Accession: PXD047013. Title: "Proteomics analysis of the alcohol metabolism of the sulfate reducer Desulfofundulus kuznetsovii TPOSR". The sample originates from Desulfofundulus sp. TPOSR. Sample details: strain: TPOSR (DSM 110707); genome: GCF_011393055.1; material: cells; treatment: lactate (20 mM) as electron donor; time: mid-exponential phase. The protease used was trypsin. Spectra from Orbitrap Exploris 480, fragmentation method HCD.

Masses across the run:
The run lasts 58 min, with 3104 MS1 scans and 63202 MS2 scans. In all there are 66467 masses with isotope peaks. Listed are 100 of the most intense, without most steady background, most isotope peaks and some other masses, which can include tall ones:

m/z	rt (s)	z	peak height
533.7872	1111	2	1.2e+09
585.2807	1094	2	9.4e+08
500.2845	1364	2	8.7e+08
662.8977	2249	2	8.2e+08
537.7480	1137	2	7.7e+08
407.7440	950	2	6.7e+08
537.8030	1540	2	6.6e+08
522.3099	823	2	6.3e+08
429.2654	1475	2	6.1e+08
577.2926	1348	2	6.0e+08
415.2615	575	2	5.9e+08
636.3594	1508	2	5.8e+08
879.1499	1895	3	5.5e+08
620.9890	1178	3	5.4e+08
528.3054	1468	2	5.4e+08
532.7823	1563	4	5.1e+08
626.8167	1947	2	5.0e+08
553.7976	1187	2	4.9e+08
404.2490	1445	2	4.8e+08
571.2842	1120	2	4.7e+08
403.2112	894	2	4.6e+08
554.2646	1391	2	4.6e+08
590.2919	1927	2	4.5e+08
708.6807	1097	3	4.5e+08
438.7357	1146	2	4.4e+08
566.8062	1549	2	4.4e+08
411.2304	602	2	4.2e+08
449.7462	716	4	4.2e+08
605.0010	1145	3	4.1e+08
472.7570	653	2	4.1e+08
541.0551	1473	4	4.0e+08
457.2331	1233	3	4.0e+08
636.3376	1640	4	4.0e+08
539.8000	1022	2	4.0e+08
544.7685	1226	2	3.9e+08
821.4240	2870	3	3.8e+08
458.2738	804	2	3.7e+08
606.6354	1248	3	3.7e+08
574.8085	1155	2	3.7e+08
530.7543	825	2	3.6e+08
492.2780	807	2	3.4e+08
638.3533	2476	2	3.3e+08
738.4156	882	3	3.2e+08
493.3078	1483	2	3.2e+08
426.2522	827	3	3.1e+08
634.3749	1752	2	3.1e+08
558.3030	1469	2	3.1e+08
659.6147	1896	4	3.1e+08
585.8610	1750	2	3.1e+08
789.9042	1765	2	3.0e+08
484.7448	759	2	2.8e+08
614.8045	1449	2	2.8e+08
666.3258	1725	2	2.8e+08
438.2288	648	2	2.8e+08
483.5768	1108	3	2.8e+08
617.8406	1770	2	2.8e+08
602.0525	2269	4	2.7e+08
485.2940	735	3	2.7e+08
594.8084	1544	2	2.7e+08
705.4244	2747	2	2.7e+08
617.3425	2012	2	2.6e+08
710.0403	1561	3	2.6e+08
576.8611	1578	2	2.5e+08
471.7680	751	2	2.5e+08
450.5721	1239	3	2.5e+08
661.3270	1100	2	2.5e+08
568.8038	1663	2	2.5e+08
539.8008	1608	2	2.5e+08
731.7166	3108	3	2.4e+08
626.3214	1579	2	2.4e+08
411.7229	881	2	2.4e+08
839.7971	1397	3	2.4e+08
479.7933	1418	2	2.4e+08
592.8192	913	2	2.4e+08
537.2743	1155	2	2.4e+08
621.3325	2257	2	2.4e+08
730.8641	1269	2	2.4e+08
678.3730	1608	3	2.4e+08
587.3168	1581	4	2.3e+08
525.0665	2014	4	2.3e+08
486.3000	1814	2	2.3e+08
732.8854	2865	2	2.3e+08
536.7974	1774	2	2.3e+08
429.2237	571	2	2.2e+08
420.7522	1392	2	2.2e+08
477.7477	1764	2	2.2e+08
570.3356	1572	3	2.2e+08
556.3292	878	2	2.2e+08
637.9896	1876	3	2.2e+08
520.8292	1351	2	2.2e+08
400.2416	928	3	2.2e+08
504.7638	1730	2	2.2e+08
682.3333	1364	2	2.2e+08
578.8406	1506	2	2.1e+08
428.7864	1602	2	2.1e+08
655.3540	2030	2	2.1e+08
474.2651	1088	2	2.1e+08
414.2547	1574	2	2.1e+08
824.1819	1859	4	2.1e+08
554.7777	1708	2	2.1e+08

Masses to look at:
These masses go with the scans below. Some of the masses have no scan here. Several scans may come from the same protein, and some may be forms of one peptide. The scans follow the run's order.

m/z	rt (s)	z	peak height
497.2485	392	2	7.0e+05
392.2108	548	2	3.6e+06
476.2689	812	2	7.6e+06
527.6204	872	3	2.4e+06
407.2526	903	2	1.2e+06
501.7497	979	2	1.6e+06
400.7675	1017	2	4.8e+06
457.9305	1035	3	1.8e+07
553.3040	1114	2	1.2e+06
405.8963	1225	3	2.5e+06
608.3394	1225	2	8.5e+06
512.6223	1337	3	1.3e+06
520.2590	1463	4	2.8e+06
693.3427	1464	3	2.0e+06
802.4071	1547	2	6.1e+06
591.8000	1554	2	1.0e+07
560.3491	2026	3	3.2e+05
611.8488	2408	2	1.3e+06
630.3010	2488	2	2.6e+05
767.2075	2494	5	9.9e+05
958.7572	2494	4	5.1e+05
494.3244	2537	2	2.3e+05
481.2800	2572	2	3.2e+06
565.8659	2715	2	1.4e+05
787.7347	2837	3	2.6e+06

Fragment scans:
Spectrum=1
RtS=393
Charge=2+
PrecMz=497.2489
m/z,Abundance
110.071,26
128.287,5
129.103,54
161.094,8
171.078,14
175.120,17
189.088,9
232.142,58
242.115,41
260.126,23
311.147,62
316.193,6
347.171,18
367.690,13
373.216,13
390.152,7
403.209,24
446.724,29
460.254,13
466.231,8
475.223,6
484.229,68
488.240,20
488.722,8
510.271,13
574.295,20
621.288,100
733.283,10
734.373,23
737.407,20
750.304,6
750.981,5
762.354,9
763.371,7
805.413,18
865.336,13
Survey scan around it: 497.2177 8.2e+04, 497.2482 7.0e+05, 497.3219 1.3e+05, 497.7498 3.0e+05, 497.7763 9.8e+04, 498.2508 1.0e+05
Sequences that fit:
#1 TSAIHHDGR 99%
Ion assignments: 110.071 (imm H) | 161.094 (a2) | 171.078 (b2-H2O) | 175.120 (y1) | 189.088 (b2) | 232.142 (y2) | 242.115 (b3-H2O) | 260.126 (b3) | 311.147 (y5^2) | 347.171 (y3) | 367.690 (y6^2) | 373.216 (b4) | 390.152 (int HHD) | 403.209 (y7^2) | 446.724 (y8^2) | 484.229 (y4) | 488.240 (precursor-H2O^2) | 510.271 (b5) | 621.288 (y5) | 734.373 (y6) | 762.354 (b7) | 805.413 (y7)

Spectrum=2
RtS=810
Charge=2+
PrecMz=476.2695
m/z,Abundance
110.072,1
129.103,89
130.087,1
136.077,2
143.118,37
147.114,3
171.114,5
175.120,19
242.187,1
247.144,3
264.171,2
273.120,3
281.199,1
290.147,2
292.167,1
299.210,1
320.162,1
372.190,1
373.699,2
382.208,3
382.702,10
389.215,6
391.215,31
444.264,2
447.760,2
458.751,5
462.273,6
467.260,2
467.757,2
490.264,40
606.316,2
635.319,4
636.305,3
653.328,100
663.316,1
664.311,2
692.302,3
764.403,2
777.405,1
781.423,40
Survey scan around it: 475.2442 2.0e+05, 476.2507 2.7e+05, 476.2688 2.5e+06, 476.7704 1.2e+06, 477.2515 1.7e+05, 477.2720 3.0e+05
Sequences that fit: unidentified

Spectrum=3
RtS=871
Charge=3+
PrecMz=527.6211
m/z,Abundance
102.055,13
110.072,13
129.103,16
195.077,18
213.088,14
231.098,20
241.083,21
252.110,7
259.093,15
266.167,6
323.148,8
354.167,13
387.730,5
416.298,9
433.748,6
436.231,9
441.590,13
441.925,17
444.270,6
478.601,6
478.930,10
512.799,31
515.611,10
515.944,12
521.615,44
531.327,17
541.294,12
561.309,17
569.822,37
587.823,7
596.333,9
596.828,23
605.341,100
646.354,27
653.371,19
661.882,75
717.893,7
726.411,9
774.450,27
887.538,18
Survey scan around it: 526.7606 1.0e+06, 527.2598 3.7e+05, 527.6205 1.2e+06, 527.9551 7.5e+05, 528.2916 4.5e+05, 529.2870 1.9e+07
Sequences that fit:
#1 EELANHLKDDR[Methyl]VK 75%
#2 EELANHLKDD[Methyl]RVK 15%
The peaks do not settle the modification site.
Ion assignments under the best match: 102.055 (a1) | 110.072 (imm H) | 129.103 (y1-H2O) | 231.098 (a2) | 241.083 (b2-H2O) | 252.110 (int NH) | 259.093 (b2) | 266.167 (y4^2) | 323.148 (int ANH) | 354.167 (b3-H2O) | 387.730 (y6^2) | 416.298 (y3) | 436.231 (int LANH) | 441.590 (y11^3) | 441.925 (y11^3+i) | 444.270 (y7^2) | 512.799 (y8^2) | 521.615 (precursor-H2O^3) | 531.327 (y4) | 561.309 (y9-NH3^2) | 569.822 (y9^2) | 596.333 (y10-H2O^2) | 596.828 (y10-NH3^2) | 605.341 (y10^2) | 646.354 (y5) | 653.371 (y11-NH3^2) | 661.882 (y11^2) | 717.893 (y12-NH3^2) | 726.411 (y12^2) | 774.450 (y6) | 887.538 (y7)

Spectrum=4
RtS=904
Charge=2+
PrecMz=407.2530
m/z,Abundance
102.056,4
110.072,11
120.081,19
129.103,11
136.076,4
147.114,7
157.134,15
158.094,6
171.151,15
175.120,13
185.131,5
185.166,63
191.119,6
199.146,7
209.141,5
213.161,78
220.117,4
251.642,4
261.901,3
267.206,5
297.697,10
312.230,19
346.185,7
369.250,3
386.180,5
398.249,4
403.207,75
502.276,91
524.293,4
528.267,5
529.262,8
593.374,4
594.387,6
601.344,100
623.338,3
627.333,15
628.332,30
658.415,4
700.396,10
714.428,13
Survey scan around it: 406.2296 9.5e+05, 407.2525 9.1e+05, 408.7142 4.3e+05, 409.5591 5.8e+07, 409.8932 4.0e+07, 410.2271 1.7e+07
Sequences that fit:
#1 VLVVGGGGR 99%
Ion assignments: 158.094 (y1-NH3) | 171.151 (int VV-CO) | 175.120 (y1) | 185.166 (a2) | 199.146 (int VV) | 213.161 (b2) | 251.642 (y6^2) | 312.230 (b3) | 346.185 (y4) | 369.250 (int LVVG) | 386.180 (y5-NH3) | 398.249 (precursor-H2O^2) | 403.207 (y5) | 502.276 (y6) | 601.344 (y7) | 714.428 (y8)

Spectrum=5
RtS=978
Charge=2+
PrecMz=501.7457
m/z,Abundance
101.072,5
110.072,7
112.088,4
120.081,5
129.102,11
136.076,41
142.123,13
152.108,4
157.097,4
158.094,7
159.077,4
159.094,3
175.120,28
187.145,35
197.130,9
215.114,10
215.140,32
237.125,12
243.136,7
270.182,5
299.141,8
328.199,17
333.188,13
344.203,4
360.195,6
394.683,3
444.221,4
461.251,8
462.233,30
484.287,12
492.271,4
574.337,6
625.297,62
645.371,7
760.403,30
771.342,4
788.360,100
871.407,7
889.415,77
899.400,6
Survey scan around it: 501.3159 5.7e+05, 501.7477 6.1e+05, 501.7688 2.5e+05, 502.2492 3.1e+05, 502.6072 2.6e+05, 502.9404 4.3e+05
Sequences that fit:
#1 ITYYESAR 90%
Ion assignments: 112.088 (imm R-NH3) | 136.076 (imm Y) | 158.094 (y1-NH3) | 159.077 (int SA) | 175.120 (y1) | 187.145 (a2) | 197.130 (b2-H2O) | 215.140 (b2) | 333.188 (y3) | 360.195 (b3-H2O) | 394.683 (y6^2) | 444.221 (y4-H2O) | 462.233 (y4) | 625.297 (y5) | 771.342 (y6-NH3) | 788.360 (y6) | 871.407 (y7-H2O) | 889.415 (y7)
Probably mixed in: IEDALNATR [z=2] - 243.136 (b2) | 461.251 (y4) | 574.337 (y5) | 645.371 (y6) | 760.403 (y7)

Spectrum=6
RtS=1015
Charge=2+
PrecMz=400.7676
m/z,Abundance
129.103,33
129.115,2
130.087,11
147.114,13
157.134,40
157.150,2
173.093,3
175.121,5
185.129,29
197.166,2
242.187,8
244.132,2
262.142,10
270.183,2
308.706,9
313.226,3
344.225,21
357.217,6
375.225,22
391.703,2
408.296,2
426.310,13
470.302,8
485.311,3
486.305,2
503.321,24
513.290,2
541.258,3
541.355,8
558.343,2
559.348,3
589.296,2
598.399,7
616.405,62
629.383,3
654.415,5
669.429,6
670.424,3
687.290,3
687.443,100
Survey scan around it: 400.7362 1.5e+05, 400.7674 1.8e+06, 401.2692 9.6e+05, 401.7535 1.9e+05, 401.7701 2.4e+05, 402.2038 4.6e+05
Sequences that fit:
#1 IALKLDK 90%
Ion assignments: 129.103 (y1-H2O) | 130.087 (y1-NH3) | 147.114 (y1) | 157.134 (a2) | 185.129 (b2) | 242.187 (int LK) | 244.132 (y2-H2O) | 262.142 (y2) | 308.706 (y5^2) | 313.226 (int ALK) | 344.225 (y6^2) | 357.217 (y3-H2O) | 375.225 (y3) | 408.296 (b4-H2O) | 426.310 (b4) | 470.302 (int LKLD) | 485.311 (y4-H2O) | 503.321 (y4) | 598.399 (y5-H2O) | 616.405 (y5) | 654.415 (b6) | 669.429 (y6-H2O) | 687.443 (y6)

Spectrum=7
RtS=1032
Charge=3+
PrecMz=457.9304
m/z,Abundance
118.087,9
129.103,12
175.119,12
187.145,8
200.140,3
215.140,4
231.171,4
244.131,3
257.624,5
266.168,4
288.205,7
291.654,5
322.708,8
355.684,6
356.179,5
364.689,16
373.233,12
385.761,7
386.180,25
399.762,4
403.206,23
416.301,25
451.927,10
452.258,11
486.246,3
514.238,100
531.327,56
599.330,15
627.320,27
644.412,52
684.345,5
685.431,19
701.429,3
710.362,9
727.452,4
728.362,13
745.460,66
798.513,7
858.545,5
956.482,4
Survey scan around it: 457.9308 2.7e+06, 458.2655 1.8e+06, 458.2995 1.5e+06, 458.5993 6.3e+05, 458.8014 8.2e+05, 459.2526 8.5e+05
Sequences that fit:
#1 RNDQITLDKIR 99%
Ion assignments: 175.119 (y1) | 187.145 (int IT-CO) | 200.140 (y3-NH3^2) | 215.140 (int IT) | 244.131 (int DK) | 257.624 (b4^2) | 266.168 (y4^2) | 288.205 (y2) | 322.708 (y5^2) | 355.684 (b6-H2O^2) | 356.179 (b6-NH3^2) | 364.689 (b6^2) | 373.233 (y6^2) | 386.180 (b3) | 416.301 (y3) | 451.927 (precursor-H2O^3) | 452.258 (precursor-NH3^3) | 486.246 (a4) | 514.238 (b4) | 531.327 (y4) | 599.330 (b10^2) | 627.320 (b5) | 644.412 (y5) | 710.362 (b6-H2O) | 727.452 (y6-H2O) | 745.460 (y6) | 858.545 (y7) | 956.482 (b8)

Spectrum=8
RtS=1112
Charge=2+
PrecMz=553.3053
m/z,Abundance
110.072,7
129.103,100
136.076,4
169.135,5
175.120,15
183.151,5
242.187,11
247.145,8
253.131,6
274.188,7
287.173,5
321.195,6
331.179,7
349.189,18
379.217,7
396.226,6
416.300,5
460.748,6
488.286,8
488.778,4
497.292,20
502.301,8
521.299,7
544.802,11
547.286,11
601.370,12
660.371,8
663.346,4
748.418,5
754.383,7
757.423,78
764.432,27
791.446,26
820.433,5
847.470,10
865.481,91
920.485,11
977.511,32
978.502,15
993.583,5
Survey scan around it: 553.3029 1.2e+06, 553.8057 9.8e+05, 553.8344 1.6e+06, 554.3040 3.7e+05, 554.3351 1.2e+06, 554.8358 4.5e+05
Sequences that fit:
#1 KGYPISGLDR 99%
Ion assignments: 136.076 (imm Y) | 175.120 (y1) | 321.195 (a3) | 331.179 (b3-H2O) | 349.189 (b3) | 379.217 (y7^2) | 460.748 (y8^2) | 547.286 (y5) | 660.371 (y6) | 757.423 (y7) | 920.485 (y8) | 977.511 (y9)
Probably mixed in: IKTYVVEVR [z=2] - 242.187 (b2) | 274.188 (y2) | 502.301 (y4) | 601.370 (y5) | 764.432 (y6) | 865.481 (y7) | 993.583 (y8)

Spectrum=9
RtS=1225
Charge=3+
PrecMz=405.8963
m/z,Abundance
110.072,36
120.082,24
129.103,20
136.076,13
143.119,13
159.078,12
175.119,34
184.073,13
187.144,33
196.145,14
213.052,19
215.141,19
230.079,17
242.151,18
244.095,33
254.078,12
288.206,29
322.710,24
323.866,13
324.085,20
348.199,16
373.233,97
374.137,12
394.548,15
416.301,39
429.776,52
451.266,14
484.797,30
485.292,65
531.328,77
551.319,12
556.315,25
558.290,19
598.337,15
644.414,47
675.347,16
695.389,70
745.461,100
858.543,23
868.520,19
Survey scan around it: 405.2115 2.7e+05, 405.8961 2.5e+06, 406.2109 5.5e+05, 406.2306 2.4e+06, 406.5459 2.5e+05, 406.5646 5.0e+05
Against scan 7, this peptide measures about 156.10 Da lighter. The peaks in common include scan 7's y2, y3, y4, y5, y5^2, y6, y6^2 and y7. Moved by the same mass: that scan's b3 to 230.079 (b2 here).
Sequences that fit:
#1 NDQITLDKIR 99%
Ion assignments: 175.119 (y1) | 187.144 (int IT-CO) | 213.052 (b2-NH3) | 215.141 (int IT) | 230.079 (b2) | 242.151 (int QI) | 244.095 (int DQ) | 288.206 (y2) | 322.710 (y5^2) | 373.233 (y6^2) | 416.301 (y3) | 429.776 (y7^2) | 484.797 (y8-H2O^2) | 485.292 (y8-NH3^2) | 531.328 (y4) | 551.319 (y9^2) | 644.414 (y5) | 745.461 (y6) | 858.543 (y7)

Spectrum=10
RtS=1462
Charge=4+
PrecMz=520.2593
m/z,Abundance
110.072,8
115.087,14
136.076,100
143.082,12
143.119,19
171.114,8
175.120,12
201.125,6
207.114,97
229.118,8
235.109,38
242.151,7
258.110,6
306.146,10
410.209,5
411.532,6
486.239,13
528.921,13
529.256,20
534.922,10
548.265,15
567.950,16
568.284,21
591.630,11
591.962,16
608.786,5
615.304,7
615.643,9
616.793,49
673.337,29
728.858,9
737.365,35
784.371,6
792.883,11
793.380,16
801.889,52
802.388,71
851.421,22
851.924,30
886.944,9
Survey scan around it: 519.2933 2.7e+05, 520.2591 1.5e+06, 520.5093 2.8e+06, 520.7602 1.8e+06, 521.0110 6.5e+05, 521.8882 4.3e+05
Sequences that fit:
#1 AYAAVEQIHFEGMHYRR 99%
Ion assignments: 110.072 (imm H) | 115.087 (int AA-CO) | 136.076 (imm Y) | 143.082 (int AA) | 143.119 (int AV-CO) | 171.114 (int AV) | 175.120 (y1) | 201.125 (int VE-CO) | 207.114 (a2) | 229.118 (int VE) | 235.109 (b2) | 242.151 (int QI) | 258.110 (int EQ) | 306.146 (b3) | 410.209 (y6^2) | 411.532 (y9^3) | 528.921 (b14^3) | 529.256 (b14^3+i) | 534.922 (y12^3) | 548.265 (y8^2) | 567.950 (y13^3) | 568.284 (y13^3+i) | 591.630 (y14^3) | 591.962 (y14^3+i) | 615.304 (y15^3) | 615.643 (y15^3+i) | 616.793 (y9^2) | 673.337 (y10^2) | 728.858 (y11-NH3^2) | 737.365 (y11^2) | 792.883 (y12-H2O^2) | 793.380 (y12-NH3^2) | 801.889 (y12^2) | 802.388 (y6-NH3) | 851.421 (y13^2) | 851.924 (y13^2+i) | 886.944 (y14^2)

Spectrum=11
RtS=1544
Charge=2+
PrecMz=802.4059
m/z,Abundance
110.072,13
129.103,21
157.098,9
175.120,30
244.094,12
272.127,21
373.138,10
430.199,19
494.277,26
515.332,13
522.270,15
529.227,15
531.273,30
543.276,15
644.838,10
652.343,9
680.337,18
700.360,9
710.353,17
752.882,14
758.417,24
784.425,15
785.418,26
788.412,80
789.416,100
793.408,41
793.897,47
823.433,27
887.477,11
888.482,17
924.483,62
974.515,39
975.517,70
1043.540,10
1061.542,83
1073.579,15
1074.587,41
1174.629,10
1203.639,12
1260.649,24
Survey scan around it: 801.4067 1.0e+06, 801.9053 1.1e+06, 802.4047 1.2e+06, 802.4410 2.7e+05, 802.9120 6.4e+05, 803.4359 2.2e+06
Sequences that fit:
#1 VSENIHTLTDATFR 90%
Ion assignments: 110.072 (imm H) | 175.120 (y1) | 244.094 (int EN) | 430.199 (b4) | 494.277 (y4) | 522.270 (y9-H2O^2) | 531.273 (y9^2) | 543.276 (b5) | 644.838 (y11^2) | 652.343 (a6) | 680.337 (b6) | 700.360 (y12-H2O^2) | 710.353 (y6) | 752.882 (y13^2) | 793.408 (precursor-H2O^2) | 793.897 (precursor-NH3^2) | 823.433 (y7) | 924.483 (y8) | 1043.540 (y9-H2O) | 1061.542 (y9) | 1174.629 (y10)

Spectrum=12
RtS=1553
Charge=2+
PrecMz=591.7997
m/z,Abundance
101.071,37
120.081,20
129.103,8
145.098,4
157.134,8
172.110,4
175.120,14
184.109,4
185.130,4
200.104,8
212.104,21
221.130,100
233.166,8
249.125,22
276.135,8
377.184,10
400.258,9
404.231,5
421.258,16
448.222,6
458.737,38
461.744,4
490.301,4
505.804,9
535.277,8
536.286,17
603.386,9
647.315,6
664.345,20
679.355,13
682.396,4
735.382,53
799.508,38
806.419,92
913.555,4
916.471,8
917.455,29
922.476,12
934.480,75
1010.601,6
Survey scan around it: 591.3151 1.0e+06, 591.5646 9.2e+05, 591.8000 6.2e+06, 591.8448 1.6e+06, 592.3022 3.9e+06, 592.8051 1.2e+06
Sequences that fit:
#1 TFQAAQDFVR 99%
Ion assignments: 101.071 (imm Q) | 120.081 (imm F) | 172.110 (int QA-CO) | 175.120 (y1) | 200.104 (int QA) | 221.130 (a2) | 249.125 (b2) | 276.135 (int FQ) | 377.184 (b3) | 404.231 (y3-NH3) | 421.258 (y3) | 448.222 (b4) | 458.737 (y8-H2O^2) | 536.286 (y4) | 647.315 (b6) | 664.345 (y5) | 735.382 (y6) | 806.419 (y7) | 916.471 (y8-H2O) | 917.455 (y8-NH3) | 934.480 (y8)

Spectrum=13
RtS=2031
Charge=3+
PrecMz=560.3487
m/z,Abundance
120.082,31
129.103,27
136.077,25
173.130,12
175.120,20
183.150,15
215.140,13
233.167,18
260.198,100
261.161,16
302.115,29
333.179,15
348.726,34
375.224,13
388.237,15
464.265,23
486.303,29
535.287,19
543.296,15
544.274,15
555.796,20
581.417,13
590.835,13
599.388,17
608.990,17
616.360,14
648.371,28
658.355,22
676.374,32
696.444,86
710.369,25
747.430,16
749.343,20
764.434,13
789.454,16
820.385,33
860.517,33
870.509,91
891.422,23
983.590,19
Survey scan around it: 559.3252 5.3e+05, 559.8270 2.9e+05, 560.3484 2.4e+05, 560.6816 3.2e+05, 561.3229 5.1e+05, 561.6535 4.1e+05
Sequences that fit:
#1 RVLLVSSDIPLITPR 90%
Ion assignments: 120.082 (b2-NH3^2) | 175.120 (y1) | 348.726 (y6^2) | 486.303 (y4) | 581.417 (b5) | 590.835 (y11-NH3^2) | 599.388 (y5) | 696.444 (y6) | 870.509 (b8) | 983.590 (b9)

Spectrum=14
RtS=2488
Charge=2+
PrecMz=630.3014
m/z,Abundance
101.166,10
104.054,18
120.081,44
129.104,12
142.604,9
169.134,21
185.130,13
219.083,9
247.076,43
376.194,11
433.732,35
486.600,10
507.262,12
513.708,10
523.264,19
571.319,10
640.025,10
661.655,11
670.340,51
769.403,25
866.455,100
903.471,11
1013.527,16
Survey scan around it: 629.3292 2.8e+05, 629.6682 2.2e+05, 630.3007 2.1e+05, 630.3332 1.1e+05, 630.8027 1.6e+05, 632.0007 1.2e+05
Sequences that fit:
#1 MDFPVFFNSR 99%
Ion assignments: 104.054 (imm M) | 120.081 (imm F) | 219.083 (a2) | 247.076 (b2) | 376.194 (y3) | 433.732 (y7^2) | 507.262 (y8^2) | 523.264 (y4) | 670.340 (y5) | 769.403 (y6) | 866.455 (y7) | 1013.527 (y8)

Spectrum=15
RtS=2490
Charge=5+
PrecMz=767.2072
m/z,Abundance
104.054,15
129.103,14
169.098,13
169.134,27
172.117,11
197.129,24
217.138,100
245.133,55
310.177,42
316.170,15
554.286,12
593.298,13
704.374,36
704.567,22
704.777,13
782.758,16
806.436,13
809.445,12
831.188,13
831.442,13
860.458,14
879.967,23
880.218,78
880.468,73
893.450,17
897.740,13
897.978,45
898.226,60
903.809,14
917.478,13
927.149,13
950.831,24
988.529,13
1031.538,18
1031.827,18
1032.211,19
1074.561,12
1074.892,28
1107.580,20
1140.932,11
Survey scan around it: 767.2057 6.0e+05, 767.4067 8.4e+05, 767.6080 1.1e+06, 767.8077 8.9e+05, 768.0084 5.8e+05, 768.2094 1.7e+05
Sequences that fit:
#1 MIAPVVEEIAAEYAGKVQVAKLNVDENQKTPADYK 90%
Ion assignments: 104.054 (imm M) | 129.103 (y1-H2O) | 169.098 (int AP) | 169.134 (int PV-CO) | 197.129 (int PV) | 217.138 (a2) | 245.133 (b2) | 310.177 (y2) | 316.170 (b3) | 554.286 (int PVVEE) | 593.298 (y5) | 860.458 (y23^3) | 880.468 (b25^3) | 917.478 (y16^2) | 927.149 (y25^3) | 950.831 (y26^3) | 988.529 (y27^3) | 1031.538 (y28^3) | 1074.561 (y29^3) | 1074.892 (y29^3+i) | 1107.580 (y30^3)

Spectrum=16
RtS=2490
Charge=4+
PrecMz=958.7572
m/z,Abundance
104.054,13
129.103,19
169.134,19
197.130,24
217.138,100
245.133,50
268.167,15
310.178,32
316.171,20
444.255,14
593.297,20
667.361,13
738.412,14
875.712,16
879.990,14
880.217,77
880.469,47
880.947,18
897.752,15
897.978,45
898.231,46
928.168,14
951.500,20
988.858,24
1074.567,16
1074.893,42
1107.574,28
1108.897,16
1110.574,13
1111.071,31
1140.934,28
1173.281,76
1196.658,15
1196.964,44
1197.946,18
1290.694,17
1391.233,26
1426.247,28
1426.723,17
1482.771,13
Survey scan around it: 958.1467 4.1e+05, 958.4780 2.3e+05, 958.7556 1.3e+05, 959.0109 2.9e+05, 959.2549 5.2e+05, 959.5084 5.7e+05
Same neutral mass as scan 15, at another charge and at about the same time. The peaks in common include scan 15's b2, b3, b25^3, y2, y5, y29^3 and y30^3.
Sequences that fit:
#1 MIAPVVEEIAAEYAGKVQVAKLNVDENQKTPADYK 60%
#2 something else 40%
Ion assignments: 104.054 (imm M) | 129.103 (y1-H2O) | 217.138 (a2) | 245.133 (b2) | 268.167 (int APV) | 310.178 (y2) | 316.171 (b3) | 593.297 (y5) | 880.469 (b25^3) | 1074.567 (y29^3) | 1074.893 (y29^3+i) | 1107.574 (y30^3)

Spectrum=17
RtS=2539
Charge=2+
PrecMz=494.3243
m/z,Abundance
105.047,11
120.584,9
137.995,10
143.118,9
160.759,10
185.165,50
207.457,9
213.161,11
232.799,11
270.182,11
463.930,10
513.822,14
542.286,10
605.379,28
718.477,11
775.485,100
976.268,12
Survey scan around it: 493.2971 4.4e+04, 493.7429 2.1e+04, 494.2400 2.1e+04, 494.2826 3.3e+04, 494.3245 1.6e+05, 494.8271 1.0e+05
Sequences that fit:
#1 LVGLGFLIR 60%
#2 LVGLGFLLR 5%
#3 something else 35%
The I/L forms fit the peaks equally well.
Ion assignments under the best match: 185.165 (a2) | 213.161 (b2) | 270.182 (b3) | 605.379 (y5) | 775.485 (y7)

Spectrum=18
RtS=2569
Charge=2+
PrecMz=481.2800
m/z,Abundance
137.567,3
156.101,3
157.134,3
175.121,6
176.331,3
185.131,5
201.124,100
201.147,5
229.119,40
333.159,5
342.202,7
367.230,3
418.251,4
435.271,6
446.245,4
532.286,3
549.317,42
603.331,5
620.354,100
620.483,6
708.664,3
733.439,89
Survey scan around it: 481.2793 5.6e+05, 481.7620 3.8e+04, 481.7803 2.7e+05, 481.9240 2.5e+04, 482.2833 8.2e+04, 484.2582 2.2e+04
Sequences that fit:
#1 DLLANFLR 99%
Ion assignments: 157.134 (int LA-CO) | 175.121 (y1) | 185.131 (int LA) | 201.124 (a2) | 229.119 (b2) | 333.159 (int ANF) | 342.202 (b3) | 418.251 (y3-NH3) | 435.271 (y3) | 446.245 (int LANF) | 532.286 (y4-NH3) | 549.317 (y4) | 603.331 (y5-NH3) | 620.354 (y5) | 733.439 (y6)

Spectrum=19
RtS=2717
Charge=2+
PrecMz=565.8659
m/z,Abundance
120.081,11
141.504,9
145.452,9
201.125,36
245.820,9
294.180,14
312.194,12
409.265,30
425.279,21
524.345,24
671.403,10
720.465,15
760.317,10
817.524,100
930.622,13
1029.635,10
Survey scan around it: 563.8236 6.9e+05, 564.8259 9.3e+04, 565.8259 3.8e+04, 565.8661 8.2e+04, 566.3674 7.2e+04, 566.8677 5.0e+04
Sequences that fit:
#1 ISIPTLIVFK 90%
Ion assignments: 120.081 (imm F) | 201.125 (b2) | 294.180 (y2) | 312.194 (int IPT) | 409.265 (y7^2) | 425.279 (int IPTL) | 524.345 (int PTLIV) | 720.465 (y6) | 817.524 (y7) | 930.622 (y8)

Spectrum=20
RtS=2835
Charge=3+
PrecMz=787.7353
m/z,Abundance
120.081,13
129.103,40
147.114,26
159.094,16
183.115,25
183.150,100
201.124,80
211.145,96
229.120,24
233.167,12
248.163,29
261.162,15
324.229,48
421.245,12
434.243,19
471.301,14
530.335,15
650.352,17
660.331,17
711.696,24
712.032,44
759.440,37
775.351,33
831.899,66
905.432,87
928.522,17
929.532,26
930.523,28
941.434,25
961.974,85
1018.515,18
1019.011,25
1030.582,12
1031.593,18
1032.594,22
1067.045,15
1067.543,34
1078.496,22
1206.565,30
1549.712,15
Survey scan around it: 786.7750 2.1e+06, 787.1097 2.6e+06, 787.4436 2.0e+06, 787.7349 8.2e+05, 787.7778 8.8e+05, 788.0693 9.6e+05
Sequences that fit:
#1 EVPLLFLDDLGAHNYTEWTK 99%
Ion assignments: 120.081 (imm F) | 129.103 (y1-H2O) | 147.114 (y1) | 159.094 (imm W) | 183.150 (int PL-CO) | 201.124 (a2) | 211.145 (int PL) | 229.120 (b2) | 233.167 (int LF-CO) | 248.163 (y2) | 261.162 (int LF) | 324.229 (int PLL) | 421.245 (b4-H2O) | 434.243 (y3) | 471.301 (int PLLF) | 660.331 (y11^2) | 711.696 (y18^3) | 712.032 (y18^3+i) | 775.351 (y13^2) | 831.899 (y14^2) | 905.432 (y15^2) | 941.434 (y7) | 961.974 (y16^2) | 1018.515 (y17^2) | 1019.011 (y17^2+i) | 1067.045 (y18^2) | 1067.543 (y18^2+i) | 1078.496 (y8) | 1206.565 (y10) | 1549.712 (y13)

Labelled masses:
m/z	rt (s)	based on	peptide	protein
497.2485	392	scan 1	TSAIHHDGR	Anthranilate synthase, component II (A0A1M6HGC2)
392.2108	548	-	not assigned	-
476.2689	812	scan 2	not assigned	-
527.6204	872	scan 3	EELANHLKDDR[Methyl]VK (site uncertain)	MobA-like NTP transferase domain-containing protein (A0A1M6CUV4)
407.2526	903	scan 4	VLVVGGGGR	purD
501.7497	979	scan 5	ITYYESAR	Replicative DNA helicase loader DnaI (A0A1M6DKZ2)
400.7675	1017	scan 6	IALKLDK	-
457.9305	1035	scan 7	RNDQITLDKIR	Anthranilate synthase, component II (A0A1M6HGC2)
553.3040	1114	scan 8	KGYPISGLDR	purD
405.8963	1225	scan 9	NDQITLDKIR	Anthranilate synthase, component II (A0A1M6HGC2)
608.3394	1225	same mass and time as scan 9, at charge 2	NDQITLDKIR	Anthranilate synthase, component II (A0A1M6HGC2)
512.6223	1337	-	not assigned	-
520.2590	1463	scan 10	AYAAVEQIHFEGMHYRR	purD
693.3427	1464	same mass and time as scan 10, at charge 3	AYAAVEQIHFEGMHYRR	purD
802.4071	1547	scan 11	VSENIHTLTDATFR	Thioredoxin (A0A1M6IDZ2)
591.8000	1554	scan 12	TFQAAQDFVR	Replicative DNA helicase loader DnaI (A0A1M6DKZ2)
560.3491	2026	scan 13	RVLLVSSDIPLITPR	MobA-like NTP transferase domain-containing protein (A0A1M6CUV4)
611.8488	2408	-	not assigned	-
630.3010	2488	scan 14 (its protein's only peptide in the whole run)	MDFPVFFNSR	glgA (rests on one peptide)
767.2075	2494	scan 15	MIAPVVEEIAAEYAGKVQVAKLNVDENQKTPADYK	Thioredoxin (A0A1M6IDZ2)
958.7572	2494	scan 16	MIAPVVEEIAAEYAGKVQVAKLNVDENQKTPADYK (uncertain)	Thioredoxin (A0A1M6IDZ2), if the peptide is right
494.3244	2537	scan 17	LVGLGFLIR (uncertain)	MobA-like NTP transferase domain-containing protein (A0A1M6CUV4), if the peptide is right
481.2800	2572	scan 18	DLLANFLR	Anthranilate synthase, component II (A0A1M6HGC2)
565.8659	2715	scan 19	ISIPTLIVFK	Thioredoxin (A0A1M6IDZ2)
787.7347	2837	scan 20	EVPLLFLDDLGAHNYTEWTK	Replicative DNA helicase loader DnaI (A0A1M6DKZ2)

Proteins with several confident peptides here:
- Scans 1, 7, 9 and 18: 4 peptides of Anthranilate synthase, component II (SAMN02745219_02009, A0A1M6HGC2, Desulfofundulus thermosubterraneus). These scans cover residues 49-59, 123-131 and 198-205 of its 213 residues.
- Scans 3 and 13: 2 peptides of MobA-like NTP transferase domain-containing protein (SAMN02745219_00759, A0A1M6CUV4, Desulfofundulus thermosubterraneus). These scans cover residues 59-71 and 95-109 of its 253 residues. Scan 17 may belong here too.
- Scans 4, 8 and 10: 3 peptides of Phosphoribosylamine--glycine ligase (purD, A0A1M6IV04, Desulfofundulus thermosubterraneus). These scans cover residues 3-11, 344-353 and 396-412 of its 425 residues.
- Scans 5, 12 and 20: 3 peptides of Replicative DNA helicase loader DnaI (SAMN02745219_00958, A0A1M6DKZ2, Desulfofundulus thermosubterraneus). These scans cover residues 67-74, 76-85 and 161-180 of its 247 residues.
- Scans 11, 15 and 19: 3 peptides of Thioredoxin (SAMN02745219_02295, A0A1M6IDZ2, Desulfofundulus thermosubterraneus). These scans cover residues 21-34, 58-92 and 94-103 of its 128 residues. Scan 16 may belong here too.